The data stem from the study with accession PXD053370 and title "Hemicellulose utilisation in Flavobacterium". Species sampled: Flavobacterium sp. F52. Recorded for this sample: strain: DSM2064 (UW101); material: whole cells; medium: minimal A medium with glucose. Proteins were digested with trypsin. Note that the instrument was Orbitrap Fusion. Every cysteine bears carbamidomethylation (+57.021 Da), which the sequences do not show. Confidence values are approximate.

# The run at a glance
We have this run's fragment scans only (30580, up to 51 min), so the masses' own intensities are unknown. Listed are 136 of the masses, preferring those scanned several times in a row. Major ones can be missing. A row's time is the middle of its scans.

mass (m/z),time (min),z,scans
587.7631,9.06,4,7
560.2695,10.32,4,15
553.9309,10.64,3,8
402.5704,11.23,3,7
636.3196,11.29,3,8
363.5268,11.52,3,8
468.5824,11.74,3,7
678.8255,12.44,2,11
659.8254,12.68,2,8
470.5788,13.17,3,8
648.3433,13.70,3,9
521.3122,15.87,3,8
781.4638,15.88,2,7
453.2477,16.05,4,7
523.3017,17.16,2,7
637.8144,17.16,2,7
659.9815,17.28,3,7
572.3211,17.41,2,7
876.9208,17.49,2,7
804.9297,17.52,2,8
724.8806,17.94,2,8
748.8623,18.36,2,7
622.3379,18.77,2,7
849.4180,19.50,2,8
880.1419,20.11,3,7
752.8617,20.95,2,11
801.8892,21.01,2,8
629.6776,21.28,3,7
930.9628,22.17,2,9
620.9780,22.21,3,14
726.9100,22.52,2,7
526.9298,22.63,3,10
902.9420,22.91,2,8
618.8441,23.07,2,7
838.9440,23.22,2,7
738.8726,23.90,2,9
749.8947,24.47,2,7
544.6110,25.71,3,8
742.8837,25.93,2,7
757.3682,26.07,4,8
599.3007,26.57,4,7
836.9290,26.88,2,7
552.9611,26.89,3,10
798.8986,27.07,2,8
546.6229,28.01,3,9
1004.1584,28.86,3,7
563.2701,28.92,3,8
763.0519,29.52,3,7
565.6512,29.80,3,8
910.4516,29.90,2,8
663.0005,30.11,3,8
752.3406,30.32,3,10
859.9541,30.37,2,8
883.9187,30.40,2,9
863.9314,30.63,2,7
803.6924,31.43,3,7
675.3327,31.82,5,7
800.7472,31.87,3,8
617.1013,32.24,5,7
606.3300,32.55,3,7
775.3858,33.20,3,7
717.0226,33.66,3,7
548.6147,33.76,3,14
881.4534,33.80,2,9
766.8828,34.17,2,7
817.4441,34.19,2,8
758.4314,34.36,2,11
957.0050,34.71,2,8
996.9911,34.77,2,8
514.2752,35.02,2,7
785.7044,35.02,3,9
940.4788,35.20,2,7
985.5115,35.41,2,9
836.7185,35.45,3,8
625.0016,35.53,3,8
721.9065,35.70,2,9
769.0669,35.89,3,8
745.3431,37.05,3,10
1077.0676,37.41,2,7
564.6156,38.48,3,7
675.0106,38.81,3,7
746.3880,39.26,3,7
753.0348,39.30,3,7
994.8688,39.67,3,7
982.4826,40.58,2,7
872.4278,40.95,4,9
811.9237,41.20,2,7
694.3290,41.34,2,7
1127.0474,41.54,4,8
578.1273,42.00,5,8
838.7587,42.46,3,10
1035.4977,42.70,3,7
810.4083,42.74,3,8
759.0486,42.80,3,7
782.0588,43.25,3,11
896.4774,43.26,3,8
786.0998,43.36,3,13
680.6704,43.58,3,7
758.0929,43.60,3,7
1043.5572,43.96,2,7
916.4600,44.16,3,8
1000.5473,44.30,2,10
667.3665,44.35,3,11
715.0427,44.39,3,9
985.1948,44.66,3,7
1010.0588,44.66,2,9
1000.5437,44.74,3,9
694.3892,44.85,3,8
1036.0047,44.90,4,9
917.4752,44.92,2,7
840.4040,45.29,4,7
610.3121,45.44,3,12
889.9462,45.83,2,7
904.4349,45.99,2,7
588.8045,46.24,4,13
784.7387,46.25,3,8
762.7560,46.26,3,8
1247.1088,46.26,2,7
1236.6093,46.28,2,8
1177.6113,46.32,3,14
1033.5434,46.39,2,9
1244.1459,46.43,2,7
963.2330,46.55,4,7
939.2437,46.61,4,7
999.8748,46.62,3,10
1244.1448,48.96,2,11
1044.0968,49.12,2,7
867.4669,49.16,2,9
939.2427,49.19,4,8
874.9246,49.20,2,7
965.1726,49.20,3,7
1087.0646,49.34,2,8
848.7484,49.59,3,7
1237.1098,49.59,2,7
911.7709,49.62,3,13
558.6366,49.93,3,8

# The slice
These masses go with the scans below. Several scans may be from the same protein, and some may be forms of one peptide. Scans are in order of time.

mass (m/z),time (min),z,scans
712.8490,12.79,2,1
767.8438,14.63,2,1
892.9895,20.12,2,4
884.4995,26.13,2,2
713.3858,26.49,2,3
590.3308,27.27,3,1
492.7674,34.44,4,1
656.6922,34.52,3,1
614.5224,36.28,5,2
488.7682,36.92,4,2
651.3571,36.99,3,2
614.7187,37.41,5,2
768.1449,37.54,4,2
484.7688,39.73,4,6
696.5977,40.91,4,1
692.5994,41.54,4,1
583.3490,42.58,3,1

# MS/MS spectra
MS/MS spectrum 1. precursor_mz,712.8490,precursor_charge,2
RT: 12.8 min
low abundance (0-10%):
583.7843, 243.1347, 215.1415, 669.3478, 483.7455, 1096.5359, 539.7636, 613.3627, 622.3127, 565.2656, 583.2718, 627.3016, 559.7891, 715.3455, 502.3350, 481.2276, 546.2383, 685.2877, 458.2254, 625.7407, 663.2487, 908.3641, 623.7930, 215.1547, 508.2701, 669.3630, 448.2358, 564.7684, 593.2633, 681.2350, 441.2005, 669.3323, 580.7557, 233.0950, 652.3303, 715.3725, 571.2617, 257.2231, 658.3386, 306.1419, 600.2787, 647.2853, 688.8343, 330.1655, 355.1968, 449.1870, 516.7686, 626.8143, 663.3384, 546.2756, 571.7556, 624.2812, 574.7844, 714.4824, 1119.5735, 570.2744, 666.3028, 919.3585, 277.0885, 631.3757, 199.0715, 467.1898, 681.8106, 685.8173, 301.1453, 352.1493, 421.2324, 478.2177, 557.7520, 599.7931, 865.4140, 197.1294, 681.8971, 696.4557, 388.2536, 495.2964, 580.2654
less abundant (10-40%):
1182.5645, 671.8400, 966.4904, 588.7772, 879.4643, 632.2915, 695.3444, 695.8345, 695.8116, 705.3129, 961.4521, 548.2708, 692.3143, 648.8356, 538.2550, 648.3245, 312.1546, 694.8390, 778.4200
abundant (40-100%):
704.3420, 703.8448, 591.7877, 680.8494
Possible peptides:
* EISESTM(+15.99)ENLKK (prob. 99%)
Protein: Multifunctional fusion protein (lpxC, A0AAC9D2R4, Flavobacterium anhuiense)
Annotated peaks:
m/z 502.34: y4
m/z 631.38: y5
m/z 778.42: y6
m/z 879.46: y7
m/z 966.49: y8
m/z 483.75: y8++
m/z 548.27: y9++
m/z 1182.56: y10
m/z 591.79: y10++
m/z 648.32: y11++
m/z 243.13: b2
m/z 330.17: b3
m/z 546.24: b5
m/z 647.29: b6
m/z 613.36: y5-H2O
m/z 539.76: y9-NH3++
m/z 559.79: y10-CH4SO++
m/z 583.27: y10-NH3++
m/z 312.15: b3-H2O
m/z 441.20: b4-H2O
m/z 215.14: a2
m/z 680.85: prec-CH4SO++
m/z 703.84: prec-H2O++
m/z 704.34: prec-NH3++

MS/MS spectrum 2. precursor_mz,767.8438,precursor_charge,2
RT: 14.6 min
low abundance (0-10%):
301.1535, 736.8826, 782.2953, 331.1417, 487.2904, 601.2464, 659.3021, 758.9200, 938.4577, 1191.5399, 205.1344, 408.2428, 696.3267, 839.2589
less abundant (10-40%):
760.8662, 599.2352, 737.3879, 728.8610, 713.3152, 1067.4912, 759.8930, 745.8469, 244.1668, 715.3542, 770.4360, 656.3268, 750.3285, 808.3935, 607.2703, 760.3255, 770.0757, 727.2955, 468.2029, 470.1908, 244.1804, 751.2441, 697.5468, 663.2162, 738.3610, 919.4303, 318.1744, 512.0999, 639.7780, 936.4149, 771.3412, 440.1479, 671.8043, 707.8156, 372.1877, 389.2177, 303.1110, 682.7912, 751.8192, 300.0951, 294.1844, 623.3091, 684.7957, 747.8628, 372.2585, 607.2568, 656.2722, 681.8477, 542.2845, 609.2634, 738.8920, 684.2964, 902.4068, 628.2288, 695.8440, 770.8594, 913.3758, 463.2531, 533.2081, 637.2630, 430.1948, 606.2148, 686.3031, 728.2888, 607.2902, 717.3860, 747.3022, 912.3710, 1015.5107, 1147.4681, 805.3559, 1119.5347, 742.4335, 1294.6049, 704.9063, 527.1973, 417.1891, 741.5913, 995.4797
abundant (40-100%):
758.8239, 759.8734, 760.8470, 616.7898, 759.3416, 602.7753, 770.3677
Possible peptides:
* GICHMQANAYANGK (prob. 99%)
Protein: Multifunctional fusion protein (lpxC, A0AAC9D2R4, Flavobacterium anhuiense)
Annotated peaks:
m/z 318.17: y3
m/z 389.22: y4
m/z 623.31: y6
m/z 808.39: y8
m/z 1067.49: y10
m/z 602.78: y11++
m/z 682.79: y12++
m/z 331.14: b3
m/z 468.20: b4
m/z 599.24: b5
m/z 727.30: b6
m/z 912.37: b8
m/z 609.26: b11++
m/z 301.15: y3-NH3
m/z 372.19: y4-NH3
m/z 919.43: y9-NH3
m/z 758.82: prec-H2O++
m/z 759.34: prec-NH3++
m/z 913.38: b8 isotope

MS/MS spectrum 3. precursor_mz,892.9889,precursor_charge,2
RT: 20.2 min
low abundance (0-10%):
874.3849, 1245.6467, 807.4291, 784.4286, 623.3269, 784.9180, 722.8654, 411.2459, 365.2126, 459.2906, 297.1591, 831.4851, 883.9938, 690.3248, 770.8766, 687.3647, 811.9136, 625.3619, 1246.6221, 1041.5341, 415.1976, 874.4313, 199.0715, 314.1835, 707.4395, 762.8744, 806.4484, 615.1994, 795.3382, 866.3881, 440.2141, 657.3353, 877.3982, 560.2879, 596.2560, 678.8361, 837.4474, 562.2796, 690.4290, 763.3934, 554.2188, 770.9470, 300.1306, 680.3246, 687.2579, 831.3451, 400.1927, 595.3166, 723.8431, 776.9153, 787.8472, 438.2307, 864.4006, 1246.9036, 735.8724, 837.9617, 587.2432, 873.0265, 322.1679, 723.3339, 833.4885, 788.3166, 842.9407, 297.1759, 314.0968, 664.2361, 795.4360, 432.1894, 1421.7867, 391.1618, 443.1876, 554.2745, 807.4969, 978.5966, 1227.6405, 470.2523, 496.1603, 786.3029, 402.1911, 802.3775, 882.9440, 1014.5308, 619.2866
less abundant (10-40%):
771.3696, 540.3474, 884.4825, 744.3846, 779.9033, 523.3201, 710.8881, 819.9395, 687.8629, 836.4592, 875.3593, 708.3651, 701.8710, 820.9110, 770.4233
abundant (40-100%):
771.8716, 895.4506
Possible peptides:
* IIANKPGHFVNTQFAK (prob. 99%)
Protein: Multifunctional fusion protein (lpxC, A0AAC9D2R4, Flavobacterium anhuiense)
Annotated peaks:
m/z 365.21: y3
m/z 708.37: y6
m/z 807.43: y7
m/z 1245.65: y11
m/z 623.33: y11++
m/z 687.36: y12++
m/z 744.38: y13++
m/z 779.90: y14++
m/z 836.46: y15++
m/z 540.35: b5
m/z 831.49: b8
m/z 710.89: b13++
m/z 784.43: b14++
m/z 819.94: b15++
m/z 1227.64: y11-H2O
m/z 735.87: y13-NH3++
m/z 523.32: b5-NH3
m/z 701.87: b13-H2O++
m/z 883.99: prec-H2O++
m/z 884.48: prec-NH3++
m/z 314.18: internal-ANK

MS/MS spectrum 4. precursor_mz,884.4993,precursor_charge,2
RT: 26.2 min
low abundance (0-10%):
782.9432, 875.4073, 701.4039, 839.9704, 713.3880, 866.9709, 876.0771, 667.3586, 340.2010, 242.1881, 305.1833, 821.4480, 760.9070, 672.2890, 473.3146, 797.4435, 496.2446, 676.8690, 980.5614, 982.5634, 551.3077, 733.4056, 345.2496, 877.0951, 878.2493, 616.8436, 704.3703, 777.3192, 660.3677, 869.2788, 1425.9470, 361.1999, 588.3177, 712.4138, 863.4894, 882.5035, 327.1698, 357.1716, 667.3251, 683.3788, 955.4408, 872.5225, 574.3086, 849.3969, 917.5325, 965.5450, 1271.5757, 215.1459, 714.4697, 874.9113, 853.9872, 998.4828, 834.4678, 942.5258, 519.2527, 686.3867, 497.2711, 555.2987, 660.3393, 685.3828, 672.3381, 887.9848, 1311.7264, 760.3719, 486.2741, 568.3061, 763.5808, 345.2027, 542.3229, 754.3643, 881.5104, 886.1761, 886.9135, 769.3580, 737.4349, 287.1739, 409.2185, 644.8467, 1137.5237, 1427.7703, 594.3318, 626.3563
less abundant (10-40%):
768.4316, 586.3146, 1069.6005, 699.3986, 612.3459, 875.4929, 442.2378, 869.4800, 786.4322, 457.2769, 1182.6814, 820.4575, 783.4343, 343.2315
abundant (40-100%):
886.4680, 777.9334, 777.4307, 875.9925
Possible peptides:
* TIKNEISLTGVGLHTGK (prob. 99%)
Protein: Multifunctional fusion protein (lpxC, A0AAC9D2R4, Flavobacterium anhuiense)
Annotated peaks:
m/z 305.18: y3
m/z 442.24: y4
m/z 612.35: y6
m/z 768.43: y8
m/z 869.48: y9
m/z 982.56: y10
m/z 1069.60: y11
m/z 1182.68: y12
m/z 1311.73: y13
m/z 713.39: y14++
m/z 777.43: y15++
m/z 343.23: b3
m/z 457.28: b4
m/z 586.31: b5
m/z 699.40: b6
m/z 786.43: b7
m/z 782.94: b15++
m/z 287.17: y3-H2O
m/z 594.33: y6-H2O
m/z 965.55: y10-NH3
m/z 704.37: y14-H2O++
m/z 568.31: b5-H2O
m/z 881.51: b8-H2O
m/z 882.50: b8-NH3
m/z 875.49: prec-H2O++
m/z 875.99: prec-NH3++
m/z 409.22: internal-GLHT
m/z 777.93: y15++ isotope

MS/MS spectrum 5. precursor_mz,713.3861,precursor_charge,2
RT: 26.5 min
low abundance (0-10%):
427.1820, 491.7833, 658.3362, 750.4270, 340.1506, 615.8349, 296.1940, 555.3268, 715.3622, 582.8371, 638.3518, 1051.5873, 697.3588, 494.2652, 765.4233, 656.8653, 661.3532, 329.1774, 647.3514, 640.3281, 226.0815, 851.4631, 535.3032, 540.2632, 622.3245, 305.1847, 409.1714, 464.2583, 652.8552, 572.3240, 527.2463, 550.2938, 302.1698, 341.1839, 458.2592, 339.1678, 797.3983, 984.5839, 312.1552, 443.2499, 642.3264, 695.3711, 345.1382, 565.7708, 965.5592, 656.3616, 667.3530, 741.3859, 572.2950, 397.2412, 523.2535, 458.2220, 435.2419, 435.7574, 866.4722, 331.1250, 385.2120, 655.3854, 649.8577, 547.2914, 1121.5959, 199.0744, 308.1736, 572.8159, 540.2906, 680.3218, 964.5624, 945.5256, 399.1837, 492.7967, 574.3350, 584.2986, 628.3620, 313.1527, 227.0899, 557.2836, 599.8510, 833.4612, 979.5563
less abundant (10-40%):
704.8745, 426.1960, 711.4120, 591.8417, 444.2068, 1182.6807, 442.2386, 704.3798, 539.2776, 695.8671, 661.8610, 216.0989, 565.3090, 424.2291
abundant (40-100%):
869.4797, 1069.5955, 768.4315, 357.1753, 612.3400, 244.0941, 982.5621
Relative to scan 4, the neutral mass is about 342.23 Da lighter. Shared peaks include scan 4's y3, y4, y6, y8, y9, y10, y11 and y12. Moved by the same mass: scan 4's b5 to 244.09 (b2 here), b6 to 357.18 (b3 here), b7 to 444.21 (b4 here).
Possible peptides:
* NEISLTGVGLHTGK (prob. 99%)
Protein: Multifunctional fusion protein (lpxC, A0AAC9D2R4, Flavobacterium anhuiense)
Annotated peaks:
m/z 305.18: y3
m/z 442.24: y4
m/z 555.33: y5
m/z 612.34: y6
m/z 711.41: y7
m/z 768.43: y8
m/z 869.48: y9
m/z 435.24: y9++
m/z 982.56: y10
m/z 491.78: y10++
m/z 1069.60: y11
m/z 535.30: y11++
m/z 1182.68: y12
m/z 591.84: y12++
m/z 656.36: y13++
m/z 244.09: b2
m/z 357.18: b3
m/z 444.21: b4
m/z 557.28: b5
m/z 658.34: b6
m/z 715.36: b7
m/z 1121.60: b11
m/z 640.33: b13++
m/z 424.23: y4-H2O
m/z 750.43: y8-H2O
m/z 851.46: y9-H2O
m/z 964.56: y10-H2O
m/z 1051.59: y11-H2O
m/z 582.84: y12-H2O++
m/z 647.35: y13-H2O++
m/z 226.08: b2-H2O
m/z 339.17: b3-H2O
m/z 340.15: b3-NH3
m/z 426.20: b4-H2O
m/z 427.18: b4-NH3
m/z 539.28: b5-H2O
m/z 540.26: b5-NH3
m/z 697.36: b7-H2O
m/z 797.40: b8-NH3
m/z 216.10: a2
m/z 329.18: a3
m/z 704.38: prec-H2O++
m/z 704.87: prec-NH3++
m/z 302.17: internal-SLT
m/z 443.25: internal-EISL

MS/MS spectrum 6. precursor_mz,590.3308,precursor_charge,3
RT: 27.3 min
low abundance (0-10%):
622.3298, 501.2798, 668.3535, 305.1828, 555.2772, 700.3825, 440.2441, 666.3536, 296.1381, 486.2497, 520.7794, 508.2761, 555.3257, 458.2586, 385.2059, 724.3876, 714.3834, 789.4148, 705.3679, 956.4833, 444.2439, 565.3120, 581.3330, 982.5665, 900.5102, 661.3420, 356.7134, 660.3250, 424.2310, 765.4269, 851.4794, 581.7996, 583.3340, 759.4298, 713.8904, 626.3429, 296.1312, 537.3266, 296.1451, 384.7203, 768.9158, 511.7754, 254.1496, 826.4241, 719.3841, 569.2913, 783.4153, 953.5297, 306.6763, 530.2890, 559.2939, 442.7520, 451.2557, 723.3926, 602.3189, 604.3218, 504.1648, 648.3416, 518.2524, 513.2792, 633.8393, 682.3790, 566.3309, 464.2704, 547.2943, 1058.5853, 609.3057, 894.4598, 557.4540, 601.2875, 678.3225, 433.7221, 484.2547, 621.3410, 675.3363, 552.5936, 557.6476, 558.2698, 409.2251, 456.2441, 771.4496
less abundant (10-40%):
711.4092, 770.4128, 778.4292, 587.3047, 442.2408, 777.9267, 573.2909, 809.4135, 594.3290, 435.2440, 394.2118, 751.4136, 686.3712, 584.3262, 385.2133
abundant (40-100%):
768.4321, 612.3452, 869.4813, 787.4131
Against scan 4, this peptide measures about 0.99 Da heavier. Shared peaks include scan 4's y3, y4, y6, y8, y9 and y10. Moved by the same mass, divided by the ion's charge: scan 4's b4 to 458.26, b5 to 587.30, b6 to 700.38, b7 to 787.41, y14++ to 713.89.
Possible peptides:
* TIKN(+0.98)EISLTGVGLHTGK (prob. 99%)
Protein: Multifunctional fusion protein (lpxC, A0AAC9D2R4, Flavobacterium anhuiense)
Annotated peaks:
m/z 305.18: y3
m/z 442.24: y4
m/z 555.33: y5
m/z 612.35: y6
m/z 306.68: y6++
m/z 711.41: y7
m/z 768.43: y8
m/z 384.72: y8++
m/z 869.48: y9
m/z 435.24: y9++
m/z 982.57: y10
m/z 713.89: y14++
m/z 777.93: y15++
m/z 458.26: b4
m/z 587.30: b5
m/z 700.38: b6
m/z 787.41: b7
m/z 394.21: b7++
m/z 900.51: b8
m/z 501.28: b9++
m/z 1058.59: b10
m/z 783.42: b15++
m/z 424.23: y4-H2O
m/z 594.33: y6-H2O
m/z 751.41: y8-NH3
m/z 851.48: y9-H2O
m/z 583.33: y12-NH3++
m/z 705.37: y14-NH3++
m/z 768.92: y15-H2O++
m/z 440.24: b4-H2O
m/z 569.29: b5-H2O
m/z 682.38: b6-H2O
m/z 385.21: b7-H2O++
m/z 520.78: b10-H2O++
m/z 724.39: b14-NH3++
m/z 584.33: prec-H2O+++
m/z 778.43: y15++ isotope

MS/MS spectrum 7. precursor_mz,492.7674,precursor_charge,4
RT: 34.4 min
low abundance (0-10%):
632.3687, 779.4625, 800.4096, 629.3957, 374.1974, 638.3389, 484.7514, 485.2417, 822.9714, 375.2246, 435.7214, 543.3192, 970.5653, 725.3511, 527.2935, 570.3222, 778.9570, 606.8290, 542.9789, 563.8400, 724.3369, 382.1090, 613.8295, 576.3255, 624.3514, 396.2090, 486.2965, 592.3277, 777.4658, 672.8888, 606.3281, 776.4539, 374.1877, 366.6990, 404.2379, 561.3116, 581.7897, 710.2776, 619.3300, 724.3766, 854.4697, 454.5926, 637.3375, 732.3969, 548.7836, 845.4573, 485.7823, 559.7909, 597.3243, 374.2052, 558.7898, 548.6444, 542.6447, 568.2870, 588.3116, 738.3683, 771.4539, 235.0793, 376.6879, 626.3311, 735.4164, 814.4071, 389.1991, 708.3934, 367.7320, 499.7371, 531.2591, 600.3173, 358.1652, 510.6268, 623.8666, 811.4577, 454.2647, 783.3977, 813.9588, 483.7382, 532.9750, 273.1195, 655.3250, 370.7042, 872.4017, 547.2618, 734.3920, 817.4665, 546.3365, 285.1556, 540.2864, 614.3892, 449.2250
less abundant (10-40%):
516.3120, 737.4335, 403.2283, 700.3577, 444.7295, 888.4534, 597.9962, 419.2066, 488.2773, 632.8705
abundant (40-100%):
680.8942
Possible peptides:
* IM(+15.99)SM(+15.99)LPHRPPFLLIDR (prob. 99%)
Protein: Multifunctional fusion protein (lpxC, A0AAC9D2R4, Flavobacterium anhuiense)
Annotated peaks:
m/z 403.23: y3
m/z 516.31: y4
m/z 629.40: y5
m/z 776.45: y6
m/z 970.57: y8
m/z 485.78: y8++
m/z 563.84: y9++
m/z 632.37: y10++
m/z 680.89: y11++
m/z 454.26: y11+++
m/z 737.43: y12++
m/z 854.47: y14++
m/z 273.12: y2-NH3
m/z 845.46: y14-H2O++
m/z 382.11: internal-M(+15.99)SM(+15.99)
m/z 632.87: y10++ isotope

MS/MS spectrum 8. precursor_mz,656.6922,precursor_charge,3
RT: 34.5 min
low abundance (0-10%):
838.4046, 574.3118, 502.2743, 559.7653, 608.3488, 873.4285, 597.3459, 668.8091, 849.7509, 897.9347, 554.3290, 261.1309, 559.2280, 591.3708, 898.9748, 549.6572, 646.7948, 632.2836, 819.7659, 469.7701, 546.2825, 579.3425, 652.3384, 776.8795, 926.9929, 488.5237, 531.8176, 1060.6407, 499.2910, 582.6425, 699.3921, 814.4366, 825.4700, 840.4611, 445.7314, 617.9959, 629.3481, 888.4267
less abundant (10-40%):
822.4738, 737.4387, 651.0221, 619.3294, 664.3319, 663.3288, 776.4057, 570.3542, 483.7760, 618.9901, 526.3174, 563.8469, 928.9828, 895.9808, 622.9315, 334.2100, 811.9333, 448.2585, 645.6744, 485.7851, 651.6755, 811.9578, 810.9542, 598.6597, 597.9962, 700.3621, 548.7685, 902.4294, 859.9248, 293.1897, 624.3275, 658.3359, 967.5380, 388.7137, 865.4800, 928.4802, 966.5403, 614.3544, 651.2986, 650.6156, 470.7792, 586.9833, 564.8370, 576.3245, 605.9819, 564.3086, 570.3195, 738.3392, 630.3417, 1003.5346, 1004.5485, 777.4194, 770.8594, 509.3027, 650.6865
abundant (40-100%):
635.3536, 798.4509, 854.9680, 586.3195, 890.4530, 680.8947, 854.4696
Same neutral mass as scan 7, in a different charge state and at about the same time. Shared peaks include scan 7's y8++, y9++, y11++, y12++ and y14++.
Possible peptides:
* IM(+15.99)SM(+15.99)LPHRPPFLLIDR (prob. 90%)
Protein: Multifunctional fusion protein (lpxC, A0AAC9D2R4, Flavobacterium anhuiense)
Annotated peaks:
m/z 485.79: y8++
m/z 563.85: y9++
m/z 680.89: y11++
m/z 737.44: y12++
m/z 810.95: y13++
m/z 854.47: y14++
m/z 618.99: y15+++
m/z 261.13: b2
m/z 499.29: y4-NH3
m/z 822.47: y14-CH4SO++
m/z 635.35: prec-CH4SO+++
m/z 650.69: prec-H2O+++
m/z 651.02: prec-NH3+++
m/z 619.33: y15+++ isotope
m/z 854.97: y14++ isotope
Another precursor seems to contribute: VKAGTLPMPAININDSVTK [z=3] - y6 663.33, b8 798.45, y8 890.45, b10 966.54, y9 1003.53

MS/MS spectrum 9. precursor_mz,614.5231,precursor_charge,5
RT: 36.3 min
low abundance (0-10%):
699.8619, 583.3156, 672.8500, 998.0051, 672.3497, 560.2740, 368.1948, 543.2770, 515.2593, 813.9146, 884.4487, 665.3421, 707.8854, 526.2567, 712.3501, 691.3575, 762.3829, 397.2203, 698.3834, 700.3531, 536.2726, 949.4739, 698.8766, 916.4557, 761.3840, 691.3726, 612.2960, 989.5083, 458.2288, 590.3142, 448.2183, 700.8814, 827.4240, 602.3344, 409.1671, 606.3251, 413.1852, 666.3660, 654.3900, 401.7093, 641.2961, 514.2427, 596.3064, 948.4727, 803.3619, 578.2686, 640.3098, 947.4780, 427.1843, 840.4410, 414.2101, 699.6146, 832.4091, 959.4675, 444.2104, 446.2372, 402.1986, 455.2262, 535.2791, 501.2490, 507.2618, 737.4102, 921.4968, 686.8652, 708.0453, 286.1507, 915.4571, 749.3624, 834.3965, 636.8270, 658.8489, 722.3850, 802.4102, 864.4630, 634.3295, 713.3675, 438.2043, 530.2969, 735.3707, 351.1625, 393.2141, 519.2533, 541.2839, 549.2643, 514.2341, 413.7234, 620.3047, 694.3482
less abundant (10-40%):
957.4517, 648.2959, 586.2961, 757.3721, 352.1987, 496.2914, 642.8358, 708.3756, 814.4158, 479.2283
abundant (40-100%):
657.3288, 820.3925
Possible peptides:
* AFGKDEISVKPNGVLDNLTLHYPNEAAR (prob. 99%)
Protein: a variant or close relative of Multifunctional fusion protein (lpxC, A0AAC9D2R4, Flavobacterium anhuiense)
Annotated peaks:
m/z 446.24: y4
m/z 560.27: y5
m/z 657.33: y6
m/z 820.39: y7
m/z 957.45: y8
m/z 479.23: y8++
m/z 586.30: y10++
m/z 642.84: y11++
m/z 699.86: y12++
m/z 757.37: y13++
m/z 813.91: y14++
m/z 665.34: y18+++
m/z 708.05: y19+++
m/z 519.25: b5
m/z 648.30: b6
m/z 761.38: b7
m/z 947.48: b9
m/z 672.35: b13++
m/z 640.31: y6-NH3
m/z 803.36: y7-NH3
m/z 634.33: y11-NH3++
m/z 501.25: b5-H2O
m/z 713.37: b14-NH3++
m/z 827.42: b16-NH3++
m/z 884.45: b17-NH3++
m/z 620.30: a6
m/z 352.20: internal-TLH
m/z 368.19: internal-PNGV
m/z 397.22: internal-KPNG
m/z 414.21: internal-LHY
m/z 444.21: internal-DNLT
m/z 448.22: internal-FGKD
m/z 515.26: internal-TLHY
m/z 596.31: internal-PNGVLD
m/z 672.85: b13++ isotope
m/z 814.42: y14++ isotope

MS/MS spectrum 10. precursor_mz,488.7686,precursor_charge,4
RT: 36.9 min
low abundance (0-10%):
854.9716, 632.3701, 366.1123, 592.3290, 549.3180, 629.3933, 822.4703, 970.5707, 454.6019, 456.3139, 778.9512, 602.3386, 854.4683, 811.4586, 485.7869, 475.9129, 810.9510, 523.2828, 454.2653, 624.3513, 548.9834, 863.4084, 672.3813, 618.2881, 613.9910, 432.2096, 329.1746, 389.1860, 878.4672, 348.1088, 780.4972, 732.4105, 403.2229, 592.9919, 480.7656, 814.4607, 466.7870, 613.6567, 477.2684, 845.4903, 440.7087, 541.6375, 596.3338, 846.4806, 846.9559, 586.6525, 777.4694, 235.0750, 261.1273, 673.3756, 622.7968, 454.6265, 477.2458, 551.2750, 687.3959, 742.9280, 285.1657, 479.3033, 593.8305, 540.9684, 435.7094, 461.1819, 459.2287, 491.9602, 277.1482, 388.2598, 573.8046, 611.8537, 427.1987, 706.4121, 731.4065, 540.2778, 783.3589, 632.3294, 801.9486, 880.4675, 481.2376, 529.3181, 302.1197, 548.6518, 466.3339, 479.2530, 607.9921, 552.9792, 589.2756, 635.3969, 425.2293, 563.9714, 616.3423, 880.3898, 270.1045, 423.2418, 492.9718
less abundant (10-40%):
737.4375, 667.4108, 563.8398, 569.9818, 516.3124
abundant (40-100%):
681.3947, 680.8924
Compared with scan 7, this peptide measures about 16.00 Da lighter. The peaks in common include that scan's y8, y8++, y9++, y10++, y11++, y11+++, y12++ and y14++.
Possible peptides:
* IMSM(+15.99)LPHRPPFLLIDR (prob. 95%)
Protein: Multifunctional fusion protein (lpxC, A0AAC9D2R4, Flavobacterium anhuiense)
Annotated peaks:
m/z 403.22: y3
m/z 516.31: y4
m/z 629.39: y5
m/z 970.57: y8
m/z 485.79: y8++
m/z 563.84: y9++
m/z 632.37: y10++
m/z 680.89: y11++
m/z 454.27: y11+++
m/z 737.44: y12++
m/z 491.96: y12+++
m/z 810.95: y13++
m/z 540.97: y13+++
m/z 854.47: y14++
m/z 569.98: y14+++
m/z 613.66: y15+++
m/z 540.28: b9++
m/z 477.27: y8-NH3++
m/z 672.38: y11-NH3++
m/z 778.95: y13-CH4SO++
m/z 801.95: y13-H2O++
m/z 822.47: y14-CH4SO++
m/z 461.18: b4-H2O
m/z 880.47: b15-H2O++
m/z 366.11: internal-MSM(+15.99)
m/z 454.60: y11+++ isotope
m/z 613.99: y15+++ isotope
m/z 681.39: y11++ isotope
m/z 811.46: y13++ isotope
m/z 854.97: y14++ isotope

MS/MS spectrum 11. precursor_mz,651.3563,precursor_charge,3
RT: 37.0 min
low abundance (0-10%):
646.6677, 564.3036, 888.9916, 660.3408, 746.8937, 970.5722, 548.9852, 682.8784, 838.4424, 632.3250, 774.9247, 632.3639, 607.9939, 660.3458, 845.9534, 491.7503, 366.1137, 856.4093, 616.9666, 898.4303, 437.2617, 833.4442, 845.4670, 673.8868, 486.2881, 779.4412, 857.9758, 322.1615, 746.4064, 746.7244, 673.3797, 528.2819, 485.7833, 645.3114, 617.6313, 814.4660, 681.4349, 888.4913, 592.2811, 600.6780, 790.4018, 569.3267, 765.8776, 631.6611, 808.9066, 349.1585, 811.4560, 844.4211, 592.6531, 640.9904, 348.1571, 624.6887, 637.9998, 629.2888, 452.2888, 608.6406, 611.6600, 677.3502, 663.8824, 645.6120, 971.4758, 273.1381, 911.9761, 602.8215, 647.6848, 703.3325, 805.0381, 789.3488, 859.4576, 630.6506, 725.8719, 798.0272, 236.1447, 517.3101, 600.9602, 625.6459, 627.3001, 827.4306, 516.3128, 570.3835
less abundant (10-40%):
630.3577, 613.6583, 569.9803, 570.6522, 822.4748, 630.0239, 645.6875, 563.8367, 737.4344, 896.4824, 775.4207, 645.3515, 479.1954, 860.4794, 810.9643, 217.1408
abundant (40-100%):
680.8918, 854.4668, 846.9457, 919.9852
The same neutral mass as scan 10, in a different charge state and at about the same time. Recurring here: scan 10's y8++, y9++, y10++, y11++, y12++, y14++, y14+++ and y15+++.
Possible peptides:
* IMSM(+15.99)LPHRPPFLLIDR (prob. 99%)
Protein: Multifunctional fusion protein (lpxC, A0AAC9D2R4, Flavobacterium anhuiense)
Annotated peaks:
m/z 516.31: y4
m/z 437.26: y7++
m/z 970.57: y8
m/z 485.78: y8++
m/z 563.84: y9++
m/z 632.36: y10++
m/z 680.89: y11++
m/z 737.43: y12++
m/z 854.47: y14++
m/z 569.98: y14+++
m/z 919.99: y15++
m/z 613.66: y15+++
m/z 479.20: b4
m/z 592.28: b5
m/z 491.75: b8++
m/z 775.42: b13++
m/z 845.47: y14-H2O++
m/z 845.95: y14-NH3++
m/z 528.28: b5-CH4SO
m/z 630.02: prec-CH4SO+++
m/z 645.35: prec-H2O+++
m/z 645.69: prec-NH3+++
m/z 348.16: internal-SM(+15.99)L
m/z 366.11: internal-MSM(+15.99)
m/z 681.43: internal-PPFLLI
m/z 486.29: y8++ isotope
m/z 630.36: prec-CH4SO+++ isotope

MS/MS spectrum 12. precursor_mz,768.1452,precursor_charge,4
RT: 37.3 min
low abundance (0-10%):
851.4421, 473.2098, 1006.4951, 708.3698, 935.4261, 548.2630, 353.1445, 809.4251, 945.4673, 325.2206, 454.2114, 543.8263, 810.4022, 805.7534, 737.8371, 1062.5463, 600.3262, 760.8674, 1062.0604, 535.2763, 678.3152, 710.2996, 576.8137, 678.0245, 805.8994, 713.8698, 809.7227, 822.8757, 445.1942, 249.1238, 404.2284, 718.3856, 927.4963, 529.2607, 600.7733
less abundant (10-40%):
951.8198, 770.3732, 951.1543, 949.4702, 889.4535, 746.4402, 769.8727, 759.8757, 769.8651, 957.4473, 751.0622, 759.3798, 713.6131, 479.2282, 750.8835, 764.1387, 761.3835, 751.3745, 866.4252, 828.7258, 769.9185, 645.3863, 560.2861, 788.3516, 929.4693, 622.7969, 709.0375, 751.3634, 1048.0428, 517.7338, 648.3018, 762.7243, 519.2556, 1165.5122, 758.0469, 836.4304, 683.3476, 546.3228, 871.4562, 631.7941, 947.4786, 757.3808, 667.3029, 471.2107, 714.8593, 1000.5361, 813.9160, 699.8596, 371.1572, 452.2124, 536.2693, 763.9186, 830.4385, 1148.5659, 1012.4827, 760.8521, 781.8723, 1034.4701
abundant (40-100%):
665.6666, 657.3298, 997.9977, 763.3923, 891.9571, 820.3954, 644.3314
Relative to scan 9, the neutral mass is about 0.97 Da heavier. Shared peaks include that scan's y5, y6, y7, y8, y8++, y12++, y13++ and y14++. Shifted by that mass, divided by the ion's charge: that scan's y18+++ to 665.67, y19+++ to 708.37.
Possible peptides:
* AFGKDEISVKPN(+0.98)GVLDNLTLHYPNEAAR (prob. 99%)
Protein: a variant or close relative of Multifunctional fusion protein (lpxC, A0AAC9D2R4, Flavobacterium anhuiense)
Annotated peaks:
m/z 560.29: y5
m/z 657.33: y6
m/z 820.40: y7
m/z 957.45: y8
m/z 479.23: y8++
m/z 699.86: y12++
m/z 757.38: y13++
m/z 813.92: y14++
m/z 891.96: y16++
m/z 949.47: y17++
m/z 998.00: y18++
m/z 665.67: y18+++
m/z 1062.06: y19++
m/z 708.37: y19+++
m/z 889.45: y24+++
m/z 951.15: y26+++
m/z 404.23: b4
m/z 519.26: b5
m/z 648.30: b6
m/z 761.38: b7
m/z 947.48: b9
m/z 644.33: b12++
m/z 836.43: b16++
m/z 929.47: b9-H2O
m/z 713.87: b14-NH3++
m/z 769.92: b15-H2O++
m/z 1048.04: b20-H2O++
m/z 325.22: internal-VKP
m/z 445.19: internal-DEIS

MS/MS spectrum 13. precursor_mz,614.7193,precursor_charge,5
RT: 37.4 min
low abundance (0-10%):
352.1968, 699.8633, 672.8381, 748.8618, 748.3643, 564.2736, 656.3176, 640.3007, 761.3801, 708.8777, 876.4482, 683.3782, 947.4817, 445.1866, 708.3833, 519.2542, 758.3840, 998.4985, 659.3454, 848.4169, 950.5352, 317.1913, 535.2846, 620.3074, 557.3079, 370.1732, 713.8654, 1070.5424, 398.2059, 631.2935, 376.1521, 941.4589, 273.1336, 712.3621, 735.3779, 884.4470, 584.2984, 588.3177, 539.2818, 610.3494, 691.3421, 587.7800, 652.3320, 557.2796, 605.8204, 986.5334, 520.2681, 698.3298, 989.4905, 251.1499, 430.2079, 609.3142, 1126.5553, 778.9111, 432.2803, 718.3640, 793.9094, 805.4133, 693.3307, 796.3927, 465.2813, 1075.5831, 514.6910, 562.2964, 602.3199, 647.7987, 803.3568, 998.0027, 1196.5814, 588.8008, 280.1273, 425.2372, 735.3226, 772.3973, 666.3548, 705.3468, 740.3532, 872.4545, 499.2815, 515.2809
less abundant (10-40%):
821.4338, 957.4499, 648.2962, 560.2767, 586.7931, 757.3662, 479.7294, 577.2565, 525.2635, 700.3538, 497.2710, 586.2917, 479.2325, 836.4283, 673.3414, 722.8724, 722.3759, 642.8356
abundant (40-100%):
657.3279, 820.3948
Same neutral mass as scan 12, in a different charge state and at about the same time. Recurring here: scan 12's y5, y6, y7, y8, y8++, y12++, y13++ and y18++.
Possible peptides:
* AFGKDEISVKPN(+0.98)GVLDNLTLHYPNEAAR (prob. 95%)
Protein: a variant or close relative of Multifunctional fusion protein (lpxC, A0AAC9D2R4, Flavobacterium anhuiense)
Annotated peaks:
m/z 317.19: y3
m/z 560.28: y5
m/z 657.33: y6
m/z 820.39: y7
m/z 957.45: y8
m/z 479.23: y8++
m/z 1070.54: y9
m/z 586.29: y10++
m/z 642.84: y11++
m/z 699.86: y12++
m/z 757.37: y13++
m/z 998.00: y18++
m/z 519.25: b5
m/z 648.30: b6
m/z 761.38: b7
m/z 848.42: b8
m/z 947.48: b9
m/z 1075.58: b10
m/z 672.84: b13++
m/z 722.38: b14++
m/z 778.91: b15++
m/z 836.43: b16++
m/z 640.30: y6-NH3
m/z 803.36: y7-NH3
m/z 691.34: y12-NH3++
m/z 748.36: y13-H2O++
m/z 748.86: y13-NH3++
m/z 805.41: y14-NH3++
m/z 989.49: y18-NH3++
m/z 713.87: b14-NH3++
m/z 884.45: b17-H2O++
m/z 251.15: internal-LH
m/z 352.20: internal-TLH
m/z 465.28: internal-LTLH
m/z 586.79: y10++ isotope
m/z 673.34: b13++ isotope
m/z 722.87: b14++ isotope
m/z 998.50: y18++ isotope

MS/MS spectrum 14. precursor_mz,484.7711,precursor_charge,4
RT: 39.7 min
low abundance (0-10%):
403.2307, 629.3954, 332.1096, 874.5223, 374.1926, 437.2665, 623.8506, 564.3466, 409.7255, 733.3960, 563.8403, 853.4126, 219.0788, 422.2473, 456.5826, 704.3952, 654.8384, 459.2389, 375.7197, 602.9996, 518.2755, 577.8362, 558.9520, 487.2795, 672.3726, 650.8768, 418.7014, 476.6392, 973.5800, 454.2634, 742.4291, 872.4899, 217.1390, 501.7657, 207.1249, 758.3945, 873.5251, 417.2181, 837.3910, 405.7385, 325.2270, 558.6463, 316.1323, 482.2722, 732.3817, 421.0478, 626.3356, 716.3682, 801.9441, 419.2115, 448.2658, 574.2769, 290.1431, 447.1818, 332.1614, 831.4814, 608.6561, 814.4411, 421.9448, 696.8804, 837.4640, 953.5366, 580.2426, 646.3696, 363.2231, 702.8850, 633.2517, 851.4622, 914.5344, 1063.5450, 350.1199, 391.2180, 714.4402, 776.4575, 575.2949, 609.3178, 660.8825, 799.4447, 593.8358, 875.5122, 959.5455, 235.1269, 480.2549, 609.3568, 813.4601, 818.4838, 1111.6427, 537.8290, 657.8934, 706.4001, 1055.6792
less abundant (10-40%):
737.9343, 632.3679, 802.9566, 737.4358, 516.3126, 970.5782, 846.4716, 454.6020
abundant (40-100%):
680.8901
Relative to scan 10, the neutral mass is about 15.99 Da lighter. Recurring here: that scan's y4, y5, y8, y9++, y10++, y11++, y11+++ and y12++. Shifted by that mass, divided by the ion's charge: scan 10's y13++ to 802.96, y14++ to 846.47.
Possible peptides:
* IMSMLPHRPPFLLIDR (prob. 99%)
Protein: Multifunctional fusion protein (lpxC, A0AAC9D2R4, Flavobacterium anhuiense)
Annotated peaks:
m/z 290.14: y2
m/z 403.23: y3
m/z 516.31: y4
m/z 629.40: y5
m/z 776.46: y6
m/z 873.53: y7
m/z 437.27: y7++
m/z 970.58: y8
m/z 563.84: y9++
m/z 632.37: y10++
m/z 680.89: y11++
m/z 454.26: y11+++
m/z 737.44: y12++
m/z 802.96: y13++
m/z 846.47: y14++
m/z 332.16: b3
m/z 1063.55: b9
m/z 953.54: y8-NH3
m/z 623.85: y10-NH3++
m/z 672.37: y11-NH3++
m/z 837.46: y14-H2O++
m/z 872.49: b15-H2O++
m/z 217.14: a2
m/z 219.08: internal-MS
m/z 332.11: internal-MSM-H2O
m/z 350.12: internal-MSM
m/z 391.22: internal-PHR
m/z 564.35: y9++ isotope

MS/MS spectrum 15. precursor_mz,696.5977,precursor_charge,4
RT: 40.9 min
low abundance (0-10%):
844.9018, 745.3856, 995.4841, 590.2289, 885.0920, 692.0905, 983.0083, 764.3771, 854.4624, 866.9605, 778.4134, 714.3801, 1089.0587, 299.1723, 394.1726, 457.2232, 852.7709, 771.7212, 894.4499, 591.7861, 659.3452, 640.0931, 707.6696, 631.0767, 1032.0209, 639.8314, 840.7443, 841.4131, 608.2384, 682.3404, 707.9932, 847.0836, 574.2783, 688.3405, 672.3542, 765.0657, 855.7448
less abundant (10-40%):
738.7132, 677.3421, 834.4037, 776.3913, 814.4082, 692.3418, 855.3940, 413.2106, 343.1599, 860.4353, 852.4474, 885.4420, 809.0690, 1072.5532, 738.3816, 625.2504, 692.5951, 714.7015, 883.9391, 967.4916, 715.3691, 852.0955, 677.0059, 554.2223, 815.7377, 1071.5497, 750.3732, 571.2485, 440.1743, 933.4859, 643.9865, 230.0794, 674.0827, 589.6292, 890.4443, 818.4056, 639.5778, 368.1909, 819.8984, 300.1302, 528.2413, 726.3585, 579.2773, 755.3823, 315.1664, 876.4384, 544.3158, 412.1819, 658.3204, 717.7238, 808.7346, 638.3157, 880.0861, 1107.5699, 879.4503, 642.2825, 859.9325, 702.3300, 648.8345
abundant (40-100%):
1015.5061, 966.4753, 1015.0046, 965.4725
Compared with scan 1, this peptide measures about 1358.68 Da heavier. The peaks in common include scan 1's y6, y7, y8 and y10++.
Possible peptides:
* GGDLNNAIVYVDKEISESTM(+15.99)ENLKK (prob. 99%)
Protein: Multifunctional fusion protein (lpxC, A0AAC9D2R4, Flavobacterium anhuiense)
Annotated peaks:
m/z 778.41: y6
m/z 879.45: y7
m/z 966.48: y8
m/z 591.79: y10++
m/z 834.40: y14++
m/z 883.94: y15++
m/z 589.63: y15+++
m/z 965.47: y16++
m/z 643.99: y16+++
m/z 1015.00: y17++
m/z 677.01: y17+++
m/z 1071.55: y18++
m/z 714.70: y18+++
m/z 738.38: y19+++
m/z 776.39: y20+++
m/z 814.41: y21+++
m/z 852.10: y22+++
m/z 890.44: y23+++
m/z 682.34: y24++++
m/z 230.08: b3
m/z 343.16: b4
m/z 571.25: b6
m/z 642.28: b7
m/z 983.01: y17-CH4SO++
m/z 440.17: b5-NH3
m/z 554.22: b6-NH3
m/z 625.25: b7-NH3
m/z 315.17: a4
m/z 692.09: prec-H2O++++
m/z 692.34: prec-NH3++++
m/z 299.17: internal-NAI
m/z 300.13: internal-NNA
m/z 413.21: internal-LNNA
m/z 677.34: y17+++ isotope
m/z 692.60: prec-NH3++++ isotope
m/z 738.71: y19+++ isotope
m/z 1015.51: y17++ isotope

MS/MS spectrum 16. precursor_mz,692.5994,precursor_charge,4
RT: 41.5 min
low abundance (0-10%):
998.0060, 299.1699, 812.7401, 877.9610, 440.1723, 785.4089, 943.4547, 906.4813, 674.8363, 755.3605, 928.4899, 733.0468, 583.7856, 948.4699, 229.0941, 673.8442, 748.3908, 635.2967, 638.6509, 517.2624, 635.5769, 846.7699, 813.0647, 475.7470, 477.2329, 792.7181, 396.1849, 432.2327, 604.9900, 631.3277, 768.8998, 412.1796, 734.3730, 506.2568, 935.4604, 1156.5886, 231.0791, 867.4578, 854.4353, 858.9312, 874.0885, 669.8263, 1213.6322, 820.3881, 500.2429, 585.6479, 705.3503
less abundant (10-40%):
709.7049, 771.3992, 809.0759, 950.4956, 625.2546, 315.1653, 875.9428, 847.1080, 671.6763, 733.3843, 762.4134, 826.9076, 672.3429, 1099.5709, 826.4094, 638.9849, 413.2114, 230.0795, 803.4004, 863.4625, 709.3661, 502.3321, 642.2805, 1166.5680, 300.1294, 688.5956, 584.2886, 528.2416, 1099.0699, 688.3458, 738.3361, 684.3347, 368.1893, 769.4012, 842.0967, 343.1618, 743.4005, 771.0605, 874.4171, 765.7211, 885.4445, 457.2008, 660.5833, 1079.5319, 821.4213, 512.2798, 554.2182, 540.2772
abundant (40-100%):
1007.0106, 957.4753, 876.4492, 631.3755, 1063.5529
Against scan 15, this peptide measures about 15.99 Da lighter. The peaks in common include scan 15's b3, b4 and b7. Shifted by that mass, divided by the ion's charge: that scan's y6 to 762.41, y7 to 863.46, y8 to 950.50, y10++ to 583.79, y14++ to 826.41.
Possible peptides:
* GGDLNNAIVYVDKEISESTMENLKK (prob. 99%)
Protein: Multifunctional fusion protein (lpxC, A0AAC9D2R4, Flavobacterium anhuiense)
Annotated peaks:
m/z 502.33: y4
m/z 631.38: y5
m/z 762.41: y6
m/z 863.46: y7
m/z 432.23: y7++
m/z 950.50: y8
m/z 475.75: y8++
m/z 1079.53: y9
m/z 540.28: y9++
m/z 1166.57: y10
m/z 583.79: y10++
m/z 768.90: y13++
m/z 826.41: y14++
m/z 875.94: y15++
m/z 957.48: y16++
m/z 638.65: y16+++
m/z 1007.01: y17++
m/z 671.68: y17+++
m/z 1063.55: y18++
m/z 709.37: y18+++
m/z 1099.07: y19++
m/z 733.05: y19+++
m/z 771.06: y20+++
m/z 809.08: y21+++
m/z 846.77: y22+++
m/z 230.08: b3
m/z 343.16: b4
m/z 457.20: b5
m/z 642.28: b7
m/z 755.36: b8
m/z 854.44: b9
m/z 874.42: b24+++
m/z 631.33: y11-H2O++
m/z 948.47: y16-H2O++
m/z 998.01: y17-H2O++
m/z 440.17: b5-NH3
m/z 554.22: b6-NH3
m/z 625.25: b7-NH3
m/z 738.34: b8-NH3
m/z 315.17: a4
m/z 688.35: prec-NH3++++
m/z 229.09: internal-NN
m/z 299.17: internal-NAI
m/z 300.13: internal-NNA
m/z 413.21: internal-LNNA
m/z 477.23: internal-VYVD
m/z 506.26: internal-YVDK
m/z 688.60: prec-NH3++++ isotope
m/z 709.70: y18+++ isotope
m/z 826.91: y14++ isotope
m/z 876.45: y15++ isotope
m/z 1099.57: y19++ isotope

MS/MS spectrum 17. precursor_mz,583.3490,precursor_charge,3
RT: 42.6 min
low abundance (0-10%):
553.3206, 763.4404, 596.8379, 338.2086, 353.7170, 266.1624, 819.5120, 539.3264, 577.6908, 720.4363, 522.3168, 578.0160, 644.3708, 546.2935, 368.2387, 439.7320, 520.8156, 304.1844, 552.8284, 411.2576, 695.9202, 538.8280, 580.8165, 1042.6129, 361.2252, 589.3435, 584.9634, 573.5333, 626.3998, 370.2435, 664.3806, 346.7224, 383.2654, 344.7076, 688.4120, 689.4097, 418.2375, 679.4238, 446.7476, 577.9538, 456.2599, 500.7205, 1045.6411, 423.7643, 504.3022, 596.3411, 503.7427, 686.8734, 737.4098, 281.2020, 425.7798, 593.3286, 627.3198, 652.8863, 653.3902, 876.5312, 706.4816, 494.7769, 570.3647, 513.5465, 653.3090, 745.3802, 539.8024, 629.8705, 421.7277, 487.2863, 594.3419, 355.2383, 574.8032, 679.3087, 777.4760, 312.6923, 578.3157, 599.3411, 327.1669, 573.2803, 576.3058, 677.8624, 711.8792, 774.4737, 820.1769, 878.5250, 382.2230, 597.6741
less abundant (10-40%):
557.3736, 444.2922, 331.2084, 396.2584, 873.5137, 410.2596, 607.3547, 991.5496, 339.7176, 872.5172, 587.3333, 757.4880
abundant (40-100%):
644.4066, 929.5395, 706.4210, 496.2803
Possible peptides:
* HKLLDVIGDLSLIGVR (prob. 99%)
Protein: Multifunctional fusion protein (lpxC, A0AAC9D2R4, Flavobacterium anhuiense)
Annotated peaks:
m/z 331.21: y3
m/z 444.29: y4
m/z 557.37: y5
m/z 644.41: y6
m/z 757.49: y7
m/z 872.52: y8
m/z 929.54: y9
m/z 1042.61: y10
m/z 266.16: b2
m/z 607.35: b5
m/z 304.18: b5++
m/z 706.42: b6
m/z 353.72: b6++
m/z 819.51: b7
m/z 410.26: b7++
m/z 876.53: b8
m/z 991.55: b9
m/z 496.28: b9++
m/z 552.83: b10++
m/z 596.34: b11++
m/z 652.89: b12++
m/z 626.40: y6-H2O
m/z 370.24: y7-H2O++
m/z 589.34: b5-H2O
m/z 688.41: b6-H2O
m/z 689.41: b6-NH3
m/z 344.71: b6-H2O++
m/z 487.29: b9-H2O++
m/z 587.33: b11-H2O++
m/z 644.37: b12-NH3++
m/z 383.27: internal-LIGV
m/z 653.39: b12++ isotope

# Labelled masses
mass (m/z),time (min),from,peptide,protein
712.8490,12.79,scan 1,EISESTM(+15.99)ENLKK,lpxC
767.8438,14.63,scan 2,GICHMQANAYANGK,lpxC
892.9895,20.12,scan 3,IIANKPGHFVNTQFAK,lpxC
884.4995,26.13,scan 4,TIKNEISLTGVGLHTGK,lpxC
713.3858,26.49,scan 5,NEISLTGVGLHTGK,lpxC
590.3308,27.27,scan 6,TIKN(+0.98)EISLTGVGLHTGK,lpxC
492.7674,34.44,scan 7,IM(+15.99)SM(+15.99)LPHRPPFLLIDR,lpxC
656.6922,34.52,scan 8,IM(+15.99)SM(+15.99)LPHRPPFLLIDR,lpxC
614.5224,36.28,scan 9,AFGKDEISVKPNGVLDNLTLHYPNEAAR,a variant or close relative of lpxC
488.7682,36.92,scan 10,IMSM(+15.99)LPHRPPFLLIDR,lpxC
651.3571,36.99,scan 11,IMSM(+15.99)LPHRPPFLLIDR,lpxC
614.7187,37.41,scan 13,AFGKDEISVKPN(+0.98)GVLDNLTLHYPNEAAR,a variant or close relative of lpxC
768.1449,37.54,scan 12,AFGKDEISVKPN(+0.98)GVLDNLTLHYPNEAAR,a variant or close relative of lpxC
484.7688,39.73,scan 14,IMSMLPHRPPFLLIDR,lpxC
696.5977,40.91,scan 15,GGDLNNAIVYVDKEISESTM(+15.99)ENLKK,lpxC
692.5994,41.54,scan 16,GGDLNNAIVYVDKEISESTMENLKK,lpxC
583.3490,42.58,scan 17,HKLLDVIGDLSLIGVR,lpxC

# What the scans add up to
- Scans 1, 2, 3, 4, 5, 6, 7, 8, 9, 10, 11, 12, 13, 14, 15, 16 and 17: 9 peptides of Multifunctional fusion protein (lpxC, A0AAC9D2R4, Flavobacterium anhuiense) or of its close relatives.